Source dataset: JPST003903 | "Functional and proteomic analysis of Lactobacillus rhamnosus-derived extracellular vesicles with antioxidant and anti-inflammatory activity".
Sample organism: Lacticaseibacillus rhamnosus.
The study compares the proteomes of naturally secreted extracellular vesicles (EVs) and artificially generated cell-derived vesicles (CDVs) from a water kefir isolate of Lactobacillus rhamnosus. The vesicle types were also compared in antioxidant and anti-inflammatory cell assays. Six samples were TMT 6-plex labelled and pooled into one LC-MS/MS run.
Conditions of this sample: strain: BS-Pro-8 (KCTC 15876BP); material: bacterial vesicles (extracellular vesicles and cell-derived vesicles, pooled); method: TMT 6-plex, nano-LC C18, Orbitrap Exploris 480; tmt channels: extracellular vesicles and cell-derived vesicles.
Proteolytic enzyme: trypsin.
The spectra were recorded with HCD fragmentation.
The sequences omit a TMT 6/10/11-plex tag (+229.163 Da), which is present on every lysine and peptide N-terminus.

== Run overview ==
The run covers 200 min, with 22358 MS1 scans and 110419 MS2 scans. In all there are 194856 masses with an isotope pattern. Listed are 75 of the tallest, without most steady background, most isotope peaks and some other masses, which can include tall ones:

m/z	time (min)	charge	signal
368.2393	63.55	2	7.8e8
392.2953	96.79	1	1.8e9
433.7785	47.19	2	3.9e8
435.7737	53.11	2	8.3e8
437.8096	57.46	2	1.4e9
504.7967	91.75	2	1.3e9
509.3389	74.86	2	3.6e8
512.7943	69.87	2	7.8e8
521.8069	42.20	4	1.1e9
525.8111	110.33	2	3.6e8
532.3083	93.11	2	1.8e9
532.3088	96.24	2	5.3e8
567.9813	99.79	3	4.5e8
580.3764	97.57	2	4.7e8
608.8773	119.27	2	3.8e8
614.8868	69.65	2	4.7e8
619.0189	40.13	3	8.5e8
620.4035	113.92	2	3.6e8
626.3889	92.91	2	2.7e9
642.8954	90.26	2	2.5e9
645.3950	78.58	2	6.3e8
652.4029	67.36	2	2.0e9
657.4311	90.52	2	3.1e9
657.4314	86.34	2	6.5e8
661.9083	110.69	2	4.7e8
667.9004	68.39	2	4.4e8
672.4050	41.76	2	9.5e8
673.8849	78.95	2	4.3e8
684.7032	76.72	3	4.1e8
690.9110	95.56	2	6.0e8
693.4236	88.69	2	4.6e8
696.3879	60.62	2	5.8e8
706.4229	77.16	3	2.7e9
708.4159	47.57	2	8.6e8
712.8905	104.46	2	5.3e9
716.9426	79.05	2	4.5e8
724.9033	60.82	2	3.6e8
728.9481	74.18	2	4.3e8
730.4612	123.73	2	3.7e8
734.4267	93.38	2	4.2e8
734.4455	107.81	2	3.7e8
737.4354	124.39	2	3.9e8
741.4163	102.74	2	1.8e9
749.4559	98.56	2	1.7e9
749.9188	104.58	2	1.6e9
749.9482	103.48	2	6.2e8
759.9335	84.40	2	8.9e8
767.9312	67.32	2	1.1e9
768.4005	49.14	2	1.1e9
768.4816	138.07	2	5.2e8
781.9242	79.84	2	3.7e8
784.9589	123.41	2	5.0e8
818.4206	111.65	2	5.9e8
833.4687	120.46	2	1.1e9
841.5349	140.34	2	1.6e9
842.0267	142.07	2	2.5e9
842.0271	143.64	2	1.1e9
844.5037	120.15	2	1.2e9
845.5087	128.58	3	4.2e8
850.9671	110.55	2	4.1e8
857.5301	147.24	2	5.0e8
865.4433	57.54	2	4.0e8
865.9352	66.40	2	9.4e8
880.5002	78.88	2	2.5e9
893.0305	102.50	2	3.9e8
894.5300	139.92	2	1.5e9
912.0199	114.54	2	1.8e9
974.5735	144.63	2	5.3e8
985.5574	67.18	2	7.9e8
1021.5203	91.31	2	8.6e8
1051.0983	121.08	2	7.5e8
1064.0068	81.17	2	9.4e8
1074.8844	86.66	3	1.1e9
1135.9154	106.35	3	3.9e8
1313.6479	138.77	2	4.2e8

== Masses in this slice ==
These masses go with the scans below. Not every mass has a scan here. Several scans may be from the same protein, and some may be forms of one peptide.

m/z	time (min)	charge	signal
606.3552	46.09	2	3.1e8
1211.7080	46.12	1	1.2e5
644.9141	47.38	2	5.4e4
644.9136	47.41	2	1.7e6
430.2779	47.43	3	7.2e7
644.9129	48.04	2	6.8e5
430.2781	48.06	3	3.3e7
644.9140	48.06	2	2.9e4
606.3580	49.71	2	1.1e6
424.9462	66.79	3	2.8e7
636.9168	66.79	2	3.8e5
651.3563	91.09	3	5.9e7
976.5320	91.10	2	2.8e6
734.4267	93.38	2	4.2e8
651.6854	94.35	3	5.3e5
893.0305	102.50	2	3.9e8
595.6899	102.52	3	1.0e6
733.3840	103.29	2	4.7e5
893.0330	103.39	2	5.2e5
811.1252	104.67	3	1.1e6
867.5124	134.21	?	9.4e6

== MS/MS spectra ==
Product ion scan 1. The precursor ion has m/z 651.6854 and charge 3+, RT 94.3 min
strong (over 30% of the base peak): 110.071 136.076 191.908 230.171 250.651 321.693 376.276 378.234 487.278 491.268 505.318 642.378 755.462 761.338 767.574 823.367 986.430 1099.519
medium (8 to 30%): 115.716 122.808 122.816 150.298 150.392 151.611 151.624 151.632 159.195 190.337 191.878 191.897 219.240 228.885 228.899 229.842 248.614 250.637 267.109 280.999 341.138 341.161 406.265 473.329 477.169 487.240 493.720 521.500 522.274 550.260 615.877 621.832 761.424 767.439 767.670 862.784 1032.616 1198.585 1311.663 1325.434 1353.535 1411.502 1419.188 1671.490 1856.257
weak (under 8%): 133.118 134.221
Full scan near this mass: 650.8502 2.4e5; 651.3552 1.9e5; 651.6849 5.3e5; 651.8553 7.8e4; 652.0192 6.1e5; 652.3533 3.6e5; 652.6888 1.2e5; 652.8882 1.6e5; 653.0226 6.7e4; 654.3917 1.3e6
Ranked matches:
#1 YEGQ(deam)DYLVLHEK: 0.95
Source protein: Co-chaperonin GroES (groES, A0A0D6U5D8)
Ion assignments: 376.276 y1 +K, 505.318 y2 +E, 642.378 y3 +H, 321.693 y3^2, 755.462 y4 +L, 378.234 y4^2, 522.274 b2 +YE, 823.367 b5 +GQ(deam)D, 986.430 b6 +Y, 1099.519 b7 +L, 1198.585 b8 +V, 1311.663 b9 +L, 267.109 int(HE), 110.071 Imm-H, 136.076 Imm-Y, 230.171 whole tag

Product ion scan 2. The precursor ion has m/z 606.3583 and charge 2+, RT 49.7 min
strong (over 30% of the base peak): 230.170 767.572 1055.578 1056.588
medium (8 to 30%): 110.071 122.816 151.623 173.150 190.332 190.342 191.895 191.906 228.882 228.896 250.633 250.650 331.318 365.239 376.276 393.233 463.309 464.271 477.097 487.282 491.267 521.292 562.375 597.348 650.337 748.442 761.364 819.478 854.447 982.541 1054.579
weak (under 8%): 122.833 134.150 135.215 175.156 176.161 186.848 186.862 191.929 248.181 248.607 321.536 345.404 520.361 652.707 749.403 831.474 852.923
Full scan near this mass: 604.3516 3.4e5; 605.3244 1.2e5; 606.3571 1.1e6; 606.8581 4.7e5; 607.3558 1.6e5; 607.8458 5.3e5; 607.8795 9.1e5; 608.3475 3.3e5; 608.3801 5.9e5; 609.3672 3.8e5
Ranked matches:
#1 YAGSEVK: 0.80
#2 YAGESVK: 0.10
Source protein: Co-chaperonin GroES (groES, A0A0D6U5D8), if the peptide is right
Ion assignments (first sequence): 376.276 y1 +K, 748.442 y5, 819.478 y6 +A, 393.233 b1 +Y, 464.271 b2 +A, 521.292 b3 +G, 365.239 a1, 597.348 prec-H2O^2, 230.170 whole tag

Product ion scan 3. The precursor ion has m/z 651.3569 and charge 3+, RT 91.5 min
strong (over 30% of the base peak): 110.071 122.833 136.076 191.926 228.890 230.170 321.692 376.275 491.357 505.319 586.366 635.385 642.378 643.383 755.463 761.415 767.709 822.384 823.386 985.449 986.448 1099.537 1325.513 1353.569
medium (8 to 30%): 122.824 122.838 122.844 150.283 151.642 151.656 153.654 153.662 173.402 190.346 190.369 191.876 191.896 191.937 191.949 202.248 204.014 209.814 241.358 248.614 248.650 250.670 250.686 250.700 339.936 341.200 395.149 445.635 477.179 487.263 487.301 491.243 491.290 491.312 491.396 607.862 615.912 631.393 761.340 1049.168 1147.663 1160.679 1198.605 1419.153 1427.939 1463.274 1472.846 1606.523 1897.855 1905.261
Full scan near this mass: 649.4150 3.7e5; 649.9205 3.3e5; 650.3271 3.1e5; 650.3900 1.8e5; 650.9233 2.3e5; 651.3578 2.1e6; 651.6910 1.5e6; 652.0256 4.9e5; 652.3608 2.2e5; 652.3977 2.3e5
Compared with scan 1, the neutral mass is about 0.99 Da lighter. The peaks in common include scan 1's y1, y2, y3, y3^2 and y4. Shifted by that mass: that scan's b5 to 822.384, b6 to 985.449.
Ranked matches:
#1 YEGQDYLVLHEK: 0.99
Source protein: Co-chaperonin GroES (groES, A0A0D6U5D8)
Ion assignments: 376.275 y1 +K, 505.319 y2 +E, 642.378 y3 +H, 321.692 y3^2, 755.463 y4 +L, 822.384 b5, 985.449 b6 +Y, 110.071 Imm-H, 136.076 Imm-Y, 230.170 whole tag, 823.386 b5+i

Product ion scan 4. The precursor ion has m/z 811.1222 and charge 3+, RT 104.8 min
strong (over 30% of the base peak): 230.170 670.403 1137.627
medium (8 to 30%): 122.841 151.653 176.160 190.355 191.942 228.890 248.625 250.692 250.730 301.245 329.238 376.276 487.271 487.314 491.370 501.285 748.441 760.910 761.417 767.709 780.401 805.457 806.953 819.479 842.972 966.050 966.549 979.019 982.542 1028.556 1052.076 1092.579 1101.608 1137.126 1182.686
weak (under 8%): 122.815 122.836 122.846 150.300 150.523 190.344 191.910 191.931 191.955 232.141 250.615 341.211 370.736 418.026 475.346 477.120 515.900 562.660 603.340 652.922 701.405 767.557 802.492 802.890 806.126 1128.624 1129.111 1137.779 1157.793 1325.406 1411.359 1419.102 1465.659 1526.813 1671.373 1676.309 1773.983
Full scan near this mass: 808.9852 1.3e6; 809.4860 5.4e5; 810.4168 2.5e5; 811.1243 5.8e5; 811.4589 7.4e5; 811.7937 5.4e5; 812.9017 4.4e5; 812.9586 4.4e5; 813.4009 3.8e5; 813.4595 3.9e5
Ranked matches:
#1 VGDTVLYDKYAGSEVK: 0.90
Source protein: Co-chaperonin GroES (groES, A0A0D6U5D8)
Ion assignments: 376.276 y1 +K, 475.346 y2 +V, 748.441 y5 +GSE, 819.479 y6 +A, 982.542 y7 +Y, 670.403 y8^2 +K, 966.050 y13^2, 1052.076 y15^2 +GD, 329.238 b1 +V, 501.285 b3 +GD, 701.405 b5 +TV, 1092.579 b8 +LYD, 806.953 b10^2 +KY, 979.019 b14^2, 1028.556 b15^2 +V, 301.245 a1, 805.457 prec-NH3^3, 230.170 whole tag

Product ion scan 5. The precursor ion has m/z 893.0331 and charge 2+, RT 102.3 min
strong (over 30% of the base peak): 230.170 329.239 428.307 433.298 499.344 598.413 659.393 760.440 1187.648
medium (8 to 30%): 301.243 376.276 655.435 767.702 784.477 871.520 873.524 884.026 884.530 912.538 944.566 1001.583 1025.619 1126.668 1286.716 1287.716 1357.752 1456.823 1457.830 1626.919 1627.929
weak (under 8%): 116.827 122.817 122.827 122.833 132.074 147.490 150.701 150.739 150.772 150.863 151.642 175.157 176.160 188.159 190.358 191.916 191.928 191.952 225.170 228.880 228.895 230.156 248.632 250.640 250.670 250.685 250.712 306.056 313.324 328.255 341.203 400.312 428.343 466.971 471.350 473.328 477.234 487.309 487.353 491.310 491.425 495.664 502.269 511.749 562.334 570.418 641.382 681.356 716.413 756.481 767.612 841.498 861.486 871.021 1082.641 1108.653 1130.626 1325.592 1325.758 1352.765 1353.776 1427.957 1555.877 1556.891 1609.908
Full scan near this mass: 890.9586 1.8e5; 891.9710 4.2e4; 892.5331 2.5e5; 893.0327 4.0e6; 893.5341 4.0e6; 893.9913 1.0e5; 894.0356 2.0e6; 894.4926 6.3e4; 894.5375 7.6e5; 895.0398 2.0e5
Ranked matches:
#1 VVAVGEGALTPEGK: 0.99
Source protein: Co-chaperonin GroES (groES, A0A0D6U5D8)
Ion assignments: 376.276 y1 +K, 433.298 y2 +G, 562.334 y3 +E, 659.393 y4 +P, 760.440 y5 +T, 873.524 y6 +L, 944.566 y7 +A, 1001.583 y8 +G, 1130.626 y9 +E, 1187.648 y10 +G, 1286.716 y11 +V, 1357.752 y12 +A, 1456.823 y13 +V, 329.239 b1 +V, 428.307 b2 +V, 499.344 b3 +A, 598.413 b4 +V, 655.435 b5 +G, 784.477 b6 +E, 841.498 b7 +G, 912.538 b8 +A, 1025.619 b9 +L, 1126.668 b10 +T, 1352.765 b12 +PE, 641.382 y4-H2O, 1108.653 b10-H2O, 301.243 a1, 400.312 a2, 471.350 a3, 570.418 a4, 756.481 a6, 884.026 prec-H2O^2, 230.170 whole tag, 884.530 prec-H2O^2+i, 1287.716 y11+i, 1457.830 y13+i

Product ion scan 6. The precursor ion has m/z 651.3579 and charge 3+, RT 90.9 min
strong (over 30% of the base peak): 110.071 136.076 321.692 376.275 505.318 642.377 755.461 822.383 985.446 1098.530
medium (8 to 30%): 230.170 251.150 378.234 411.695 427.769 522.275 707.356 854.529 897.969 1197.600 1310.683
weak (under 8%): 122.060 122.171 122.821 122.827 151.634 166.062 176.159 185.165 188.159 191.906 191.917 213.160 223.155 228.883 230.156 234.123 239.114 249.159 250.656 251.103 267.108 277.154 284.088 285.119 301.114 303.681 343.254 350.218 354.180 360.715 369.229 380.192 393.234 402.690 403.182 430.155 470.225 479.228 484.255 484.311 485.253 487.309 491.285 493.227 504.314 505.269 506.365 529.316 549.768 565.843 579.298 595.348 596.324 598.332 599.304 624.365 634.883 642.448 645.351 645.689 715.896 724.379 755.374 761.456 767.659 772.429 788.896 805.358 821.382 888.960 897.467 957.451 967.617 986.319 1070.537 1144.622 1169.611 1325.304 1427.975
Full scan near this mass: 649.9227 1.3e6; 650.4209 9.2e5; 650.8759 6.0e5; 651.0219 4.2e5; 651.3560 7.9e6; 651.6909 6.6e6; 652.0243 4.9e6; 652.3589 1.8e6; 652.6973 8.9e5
Same precursor as scan 3. Recurring here: that scan's b5, b6, y1, y2, y3, y3^2 and y4.
Ranked matches:
#1 YEGQDYLVLHEK: 0.99
Source protein: Co-chaperonin GroES (groES, A0A0D6U5D8)
Ion assignments: 376.275 y1 +K, 505.318 y2 +E, 642.377 y3 +H, 321.692 y3^2, 755.461 y4 +L, 378.234 y4^2, 854.529 y5 +V, 427.769 y5^2, 967.617 y6 +L, 484.311 y6^2, 565.843 y7^2 +Y, 715.896 y10^2 +GQD, 393.234 b1 +Y, 522.275 b2 +E, 579.298 b3 +G, 707.356 b4 +Q, 822.383 b5 +D, 985.446 b6 +Y, 1098.530 b7 +L, 1197.600 b8 +V, 1310.683 b9 +L, 724.379 b10^2 +H, 788.896 b11^2 +E, 487.309 y2-H2O, 624.365 y3-H2O, 369.229 y4-H2O^2, 805.358 b5-NH3, 957.451 a6, 1070.537 a7, 1169.611 a8, 645.351 prec-H2O^3, 185.165 int(LV-CO), 213.160 int(LV), 223.155 int(LH-CO), 239.114 int(HE-CO), 249.159 int(YL-CO), 251.150 int(LH), 267.108 int(HE), 277.154 int(YL), 301.114 int(GQD), 350.218 int(VLH), 380.192 int(LHE), 430.155 int(EGQD), 110.071 Imm-H, 136.076 Imm-Y, 230.170 whole tag, 645.689 prec-H2O^3+i

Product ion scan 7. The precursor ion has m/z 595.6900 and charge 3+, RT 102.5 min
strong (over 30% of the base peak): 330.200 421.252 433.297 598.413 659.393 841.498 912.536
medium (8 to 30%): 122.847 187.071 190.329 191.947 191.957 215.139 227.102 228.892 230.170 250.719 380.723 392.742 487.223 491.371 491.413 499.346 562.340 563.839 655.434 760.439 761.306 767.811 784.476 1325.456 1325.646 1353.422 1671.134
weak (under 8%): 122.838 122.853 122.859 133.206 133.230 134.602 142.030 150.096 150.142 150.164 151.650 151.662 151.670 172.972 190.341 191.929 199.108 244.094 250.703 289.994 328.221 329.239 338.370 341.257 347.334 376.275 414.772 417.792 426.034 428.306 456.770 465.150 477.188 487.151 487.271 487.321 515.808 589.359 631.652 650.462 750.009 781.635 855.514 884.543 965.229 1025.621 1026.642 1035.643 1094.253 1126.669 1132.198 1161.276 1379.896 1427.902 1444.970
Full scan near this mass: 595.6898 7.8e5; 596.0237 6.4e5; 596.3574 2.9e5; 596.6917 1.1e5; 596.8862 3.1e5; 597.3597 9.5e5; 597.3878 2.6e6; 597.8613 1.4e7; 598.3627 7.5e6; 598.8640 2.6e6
Same neutral mass as scan 5, in a different charge state and at about the same time. Recurring here: scan 5's b8, b9, b10, y1, y2, y3, y4 and y5.
Ranked matches:
#1 VVAVGEGALTPEGK: 0.99
Source protein: Co-chaperonin GroES (groES, A0A0D6U5D8)
Ion assignments: 376.275 y1 +K, 433.297 y2 +G, 562.340 y3 +E, 659.393 y4 +P, 330.200 y4^2, 760.439 y5 +T, 380.723 y5^2, 329.239 b1 +V, 428.306 b2 +V, 499.346 b3 +A, 598.413 b4 +V, 655.434 b5 +G, 784.476 b6 +E, 841.498 b7 +G, 912.536 b8 +A, 1025.621 b9 +L, 1126.669 b10 +T, 855.514 y6-H2O, 884.543 a8, 187.071 int(GE), 199.108 int(TP), 215.139 int(LT), 227.102 int(PE), 244.094 int(GEG), 230.170 whole tag

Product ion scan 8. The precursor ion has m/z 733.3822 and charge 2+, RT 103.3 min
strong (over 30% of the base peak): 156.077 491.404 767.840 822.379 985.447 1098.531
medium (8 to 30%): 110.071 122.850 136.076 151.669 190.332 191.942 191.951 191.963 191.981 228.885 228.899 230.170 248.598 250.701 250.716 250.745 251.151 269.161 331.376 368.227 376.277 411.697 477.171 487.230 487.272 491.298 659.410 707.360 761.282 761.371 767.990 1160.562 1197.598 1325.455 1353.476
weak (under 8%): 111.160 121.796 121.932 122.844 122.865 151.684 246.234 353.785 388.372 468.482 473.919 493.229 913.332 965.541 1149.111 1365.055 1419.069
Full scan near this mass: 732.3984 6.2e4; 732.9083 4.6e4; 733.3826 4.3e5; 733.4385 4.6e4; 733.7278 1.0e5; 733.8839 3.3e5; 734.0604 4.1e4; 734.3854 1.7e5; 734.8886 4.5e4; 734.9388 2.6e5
Compared with scan 3, this peptide measures about 486.30 Da lighter. Shared peaks include that scan's b5 and b6. Moved by the same mass: scan 3's y3 to 156.077 (y1 here), y4 to 269.161 (y2 here).
Ranked matches:
#1 YEGQDYLVLH: 0.99
Source protein: Co-chaperonin GroES (groES, A0A0D6U5D8)
Ion assignments: 156.077 y1 +H, 269.161 y2 +L, 368.227 y3 +V, 707.360 b4, 822.379 b5 +D, 985.447 b6 +Y, 1098.531 b7 +L, 1197.598 b8 +V, 251.151 y2-H2O, 110.071 Imm-H, 136.076 Imm-Y, 230.170 whole tag

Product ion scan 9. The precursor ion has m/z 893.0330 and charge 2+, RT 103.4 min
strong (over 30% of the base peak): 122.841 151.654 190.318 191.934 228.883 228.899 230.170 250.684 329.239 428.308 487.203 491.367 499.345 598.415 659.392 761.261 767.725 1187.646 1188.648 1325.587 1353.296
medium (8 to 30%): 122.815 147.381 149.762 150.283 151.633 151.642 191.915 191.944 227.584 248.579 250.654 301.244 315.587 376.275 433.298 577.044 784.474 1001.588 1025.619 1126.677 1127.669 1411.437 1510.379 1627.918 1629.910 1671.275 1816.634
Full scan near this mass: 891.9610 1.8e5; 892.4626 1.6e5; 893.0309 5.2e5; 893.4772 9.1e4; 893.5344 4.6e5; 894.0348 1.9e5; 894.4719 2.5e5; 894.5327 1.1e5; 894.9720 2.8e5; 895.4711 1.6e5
Same precursor as scan 5. Shared peaks include that scan's b6, b9, b10, y1, y2, y4, y8 and y10.
Ranked matches:
#1 VVAVGEGALTPEGK: 0.99
Source protein: Co-chaperonin GroES (groES, A0A0D6U5D8)
Ion assignments: 376.275 y1 +K, 433.298 y2 +G, 659.392 y4 +PE, 1001.588 y8, 1187.646 y10 +GE, 329.239 b1 +V, 428.308 b2 +V, 499.345 b3 +A, 598.415 b4 +V, 784.474 b6 +GE, 1025.619 b9 +GAL, 1126.677 b10 +T, 301.244 a1, 230.170 whole tag, 1188.648 y10+i

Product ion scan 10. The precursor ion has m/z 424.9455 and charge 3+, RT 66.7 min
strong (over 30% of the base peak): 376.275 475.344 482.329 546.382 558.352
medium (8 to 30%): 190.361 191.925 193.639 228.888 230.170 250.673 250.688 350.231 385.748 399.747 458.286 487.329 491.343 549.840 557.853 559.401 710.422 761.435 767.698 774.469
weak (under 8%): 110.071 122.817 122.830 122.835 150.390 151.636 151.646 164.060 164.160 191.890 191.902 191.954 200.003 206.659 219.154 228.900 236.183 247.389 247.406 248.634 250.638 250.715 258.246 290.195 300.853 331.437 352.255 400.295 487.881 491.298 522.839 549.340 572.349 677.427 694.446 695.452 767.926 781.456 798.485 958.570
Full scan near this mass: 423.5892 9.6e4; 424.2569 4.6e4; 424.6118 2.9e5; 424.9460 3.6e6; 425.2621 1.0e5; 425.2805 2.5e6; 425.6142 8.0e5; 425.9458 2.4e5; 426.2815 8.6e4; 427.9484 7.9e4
Ranked matches:
#1 RLPMAVK: 0.99
Source protein: Co-chaperonin GroES (groES, A0A0D6U5D8)
Ion assignments: 376.275 y1 +K, 475.344 y2 +V, 546.382 y3 +A, 677.427 y4 +M, 774.469 y5 +P, 193.639 b1^2 +R, 798.485 b5, 399.747 b5^2, 482.329 b2-NH3, 290.195 b3-NH3^2, 710.422 b4-NH3, 781.456 b5-NH3, 230.170 whole tag

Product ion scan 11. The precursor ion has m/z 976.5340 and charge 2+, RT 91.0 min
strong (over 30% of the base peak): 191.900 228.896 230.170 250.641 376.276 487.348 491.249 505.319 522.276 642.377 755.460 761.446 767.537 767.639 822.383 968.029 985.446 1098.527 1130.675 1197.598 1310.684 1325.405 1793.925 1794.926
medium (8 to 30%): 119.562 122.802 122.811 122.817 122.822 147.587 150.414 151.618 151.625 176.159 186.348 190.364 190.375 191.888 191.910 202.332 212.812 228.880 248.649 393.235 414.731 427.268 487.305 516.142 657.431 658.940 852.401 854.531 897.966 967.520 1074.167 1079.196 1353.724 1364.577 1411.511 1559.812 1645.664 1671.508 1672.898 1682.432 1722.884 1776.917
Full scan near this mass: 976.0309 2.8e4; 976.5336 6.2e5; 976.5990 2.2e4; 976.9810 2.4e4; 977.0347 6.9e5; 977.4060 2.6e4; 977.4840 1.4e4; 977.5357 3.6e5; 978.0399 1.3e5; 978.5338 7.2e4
The same neutral mass as scan 6, in a different charge state and at about the same time. Shared peaks include that scan's b7, b8, b9, y1, y2, y3, y4 and y5.
Ranked matches:
#1 YEGQDYLVLHEK: 0.99
Source protein: Co-chaperonin GroES (groES, A0A0D6U5D8)
Ion assignments: 376.276 y1 +K, 505.319 y2 +E, 642.377 y3 +H, 755.460 y4 +L, 854.531 y5 +V, 1130.675 y7 +YL, 1559.812 y11, 393.235 b1 +Y, 522.276 b2 +E, 822.383 b5 +GQD, 985.446 b6 +Y, 1098.527 b7 +L, 1197.598 b8 +V, 1310.684 b9 +L, 487.305 y2-H2O, 967.520 prec-H2O^2, 491.249 int(DYLV), 230.170 whole tag, 968.029 prec-H2O^2+i

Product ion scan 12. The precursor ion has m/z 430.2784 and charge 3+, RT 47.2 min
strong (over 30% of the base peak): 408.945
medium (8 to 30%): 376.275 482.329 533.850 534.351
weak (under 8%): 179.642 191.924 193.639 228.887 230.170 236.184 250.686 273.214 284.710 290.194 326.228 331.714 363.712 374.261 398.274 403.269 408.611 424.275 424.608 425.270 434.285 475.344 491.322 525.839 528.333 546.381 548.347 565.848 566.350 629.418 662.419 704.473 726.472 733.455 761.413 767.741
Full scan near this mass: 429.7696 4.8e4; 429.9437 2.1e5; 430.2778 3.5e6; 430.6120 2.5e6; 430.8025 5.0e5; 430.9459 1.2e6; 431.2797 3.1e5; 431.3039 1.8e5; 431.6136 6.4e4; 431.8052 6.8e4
Compared with scan 10, the neutral mass is about 16.00 Da heavier. The peaks in common include that scan's b1^2, y1, y2 and y3.
Ranked matches:
#1 RLPM(ox)AVK: 0.99
Source protein: Co-chaperonin GroES (groES, A0A0D6U5D8)
Ion assignments: 376.275 y1 +K, 475.344 y2 +V, 546.381 y3 +A, 193.639 b1^2 +R, 629.418 y4-CH4SO, 726.472 y5-CH4SO, 482.329 b2-NH3, 290.194 b3-NH3^2, 363.712 b4-NH3^2, 408.945 prec-CH4SO^3, 424.275 prec-H2O^3, 424.608 prec-NH3^3, 230.170 whole tag

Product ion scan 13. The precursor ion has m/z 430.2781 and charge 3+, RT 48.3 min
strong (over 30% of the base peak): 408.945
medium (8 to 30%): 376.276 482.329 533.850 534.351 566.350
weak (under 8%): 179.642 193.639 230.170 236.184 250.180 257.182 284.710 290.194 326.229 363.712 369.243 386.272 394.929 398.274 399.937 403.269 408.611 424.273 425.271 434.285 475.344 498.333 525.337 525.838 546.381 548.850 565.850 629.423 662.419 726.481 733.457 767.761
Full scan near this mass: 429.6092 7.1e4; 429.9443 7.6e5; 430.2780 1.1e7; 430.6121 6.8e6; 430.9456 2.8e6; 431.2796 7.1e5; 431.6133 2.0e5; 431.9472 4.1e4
The same precursor as scan 12. Recurring here: scan 12's b1^2, y1, y2 and y3.
Ranked matches:
#1 RLPM(ox)AVK: 0.99
Source protein: Co-chaperonin GroES (groES, A0A0D6U5D8)
Ion assignments: 376.276 y1 +K, 475.344 y2 +V, 546.381 y3 +A, 386.272 b1 +R, 193.639 b1^2, 250.180 b2^2 +L, 629.423 y4-CH4SO, 482.329 b2-NH3, 290.194 b3-NH3^2, 363.712 b4-NH3^2, 408.945 prec-CH4SO^3, 424.273 prec-H2O^3, 230.170 whole tag

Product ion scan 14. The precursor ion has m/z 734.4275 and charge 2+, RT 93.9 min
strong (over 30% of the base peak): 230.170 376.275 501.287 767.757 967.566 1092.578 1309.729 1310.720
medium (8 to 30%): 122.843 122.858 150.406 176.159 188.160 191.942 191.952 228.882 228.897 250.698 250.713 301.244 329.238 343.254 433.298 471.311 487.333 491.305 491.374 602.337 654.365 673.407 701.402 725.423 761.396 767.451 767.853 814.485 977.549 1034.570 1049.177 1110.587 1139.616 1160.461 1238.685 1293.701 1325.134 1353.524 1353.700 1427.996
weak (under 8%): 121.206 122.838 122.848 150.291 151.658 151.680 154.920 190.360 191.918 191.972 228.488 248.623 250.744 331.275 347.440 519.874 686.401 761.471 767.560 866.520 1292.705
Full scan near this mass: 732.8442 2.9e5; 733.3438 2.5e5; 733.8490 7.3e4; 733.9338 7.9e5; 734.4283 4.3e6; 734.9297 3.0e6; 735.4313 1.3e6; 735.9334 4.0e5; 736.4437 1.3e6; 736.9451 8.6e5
Relative to scan 4, the neutral mass is about 963.50 Da lighter. Shared peaks include that scan's b1, b3, b5, b8 and y1.
Ranked matches:
#1 VGDTVLYDK: 0.99
Source protein: Co-chaperonin GroES (groES, A0A0D6U5D8)
Ion assignments: 376.275 y1 +K, 491.305 y2 +D, 654.365 y3 +Y, 767.451 y4 +L, 866.520 y5 +V, 967.566 y6 +T, 1139.616 y8 +GD, 329.238 b1 +V, 501.287 b3 +GD, 602.337 b4 +T, 701.402 b5 +V, 814.485 b6 +L, 977.549 b7 +Y, 1092.578 b8 +D, 301.244 a1, 673.407 a5, 725.423 prec-H2O^2, 230.170 whole tag

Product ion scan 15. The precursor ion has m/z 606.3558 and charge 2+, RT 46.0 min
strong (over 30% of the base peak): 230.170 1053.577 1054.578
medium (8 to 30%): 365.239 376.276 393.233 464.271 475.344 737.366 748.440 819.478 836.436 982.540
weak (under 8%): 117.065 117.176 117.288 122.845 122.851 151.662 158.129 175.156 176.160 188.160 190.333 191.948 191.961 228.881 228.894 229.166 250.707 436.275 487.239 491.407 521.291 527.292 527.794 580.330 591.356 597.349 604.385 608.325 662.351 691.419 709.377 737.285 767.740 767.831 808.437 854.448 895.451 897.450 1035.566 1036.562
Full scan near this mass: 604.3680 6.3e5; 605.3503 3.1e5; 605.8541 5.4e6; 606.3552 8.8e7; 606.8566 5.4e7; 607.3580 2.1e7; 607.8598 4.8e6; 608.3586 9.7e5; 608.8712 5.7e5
Relative to scan 4, the neutral mass is about 1219.65 Da lighter. Recurring here: that scan's y1, y2, y5 and y6.
Ranked matches:
#1 YAGSEVK: 0.99
Source protein: Co-chaperonin GroES (groES, A0A0D6U5D8)
Ion assignments: 376.276 y1 +K, 475.344 y2 +V, 604.385 y3 +E, 691.419 y4 +S, 748.440 y5 +G, 819.478 y6 +A, 393.233 b1 +Y, 464.271 b2 +A, 521.291 b3 +G, 608.325 b4 +S, 737.366 b5 +E, 836.436 b6 +V, 365.239 a1, 436.275 a2, 580.330 a4, 709.377 a5, 808.437 a6, 597.349 prec-H2O^2, 230.170 whole tag

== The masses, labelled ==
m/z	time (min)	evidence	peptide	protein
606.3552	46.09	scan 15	YAGSEVK	groES
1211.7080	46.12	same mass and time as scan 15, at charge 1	YAGSEVK	groES
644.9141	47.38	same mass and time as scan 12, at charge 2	RLPM(ox)AVK	groES
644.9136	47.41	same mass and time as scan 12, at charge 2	RLPM(ox)AVK	groES
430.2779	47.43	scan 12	RLPM(ox)AVK	groES
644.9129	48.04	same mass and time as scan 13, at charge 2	RLPM(ox)AVK	groES
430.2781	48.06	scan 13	RLPM(ox)AVK	groES
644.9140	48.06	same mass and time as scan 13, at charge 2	RLPM(ox)AVK	groES
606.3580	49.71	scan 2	YAGSEVK (uncertain)	groES, if the peptide is right
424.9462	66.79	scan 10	RLPMAVK	groES
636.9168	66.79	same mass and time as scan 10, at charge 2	RLPMAVK	groES
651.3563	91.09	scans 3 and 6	YEGQDYLVLHEK	groES
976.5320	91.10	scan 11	YEGQDYLVLHEK	groES
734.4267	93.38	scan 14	VGDTVLYDK	groES
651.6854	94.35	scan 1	YEGQ(deam)DYLVLHEK	groES
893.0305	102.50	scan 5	VVAVGEGALTPEGK	groES
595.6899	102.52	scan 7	VVAVGEGALTPEGK	groES
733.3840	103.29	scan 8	YEGQDYLVLH	groES
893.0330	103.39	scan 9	VVAVGEGALTPEGK	groES
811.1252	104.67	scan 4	VGDTVLYDKYAGSEVK	groES
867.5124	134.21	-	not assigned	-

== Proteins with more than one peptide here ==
- Scans 1, 3, 4, 5, 6, 7, 8, 9, 10, 11, 12, 13, 14 and 15: 7 peptides of Co-chaperonin GroES (groES, A0A0D6U5D8). These scans cover residues 39-87 of its 93 residues. Scan 2 may belong here too.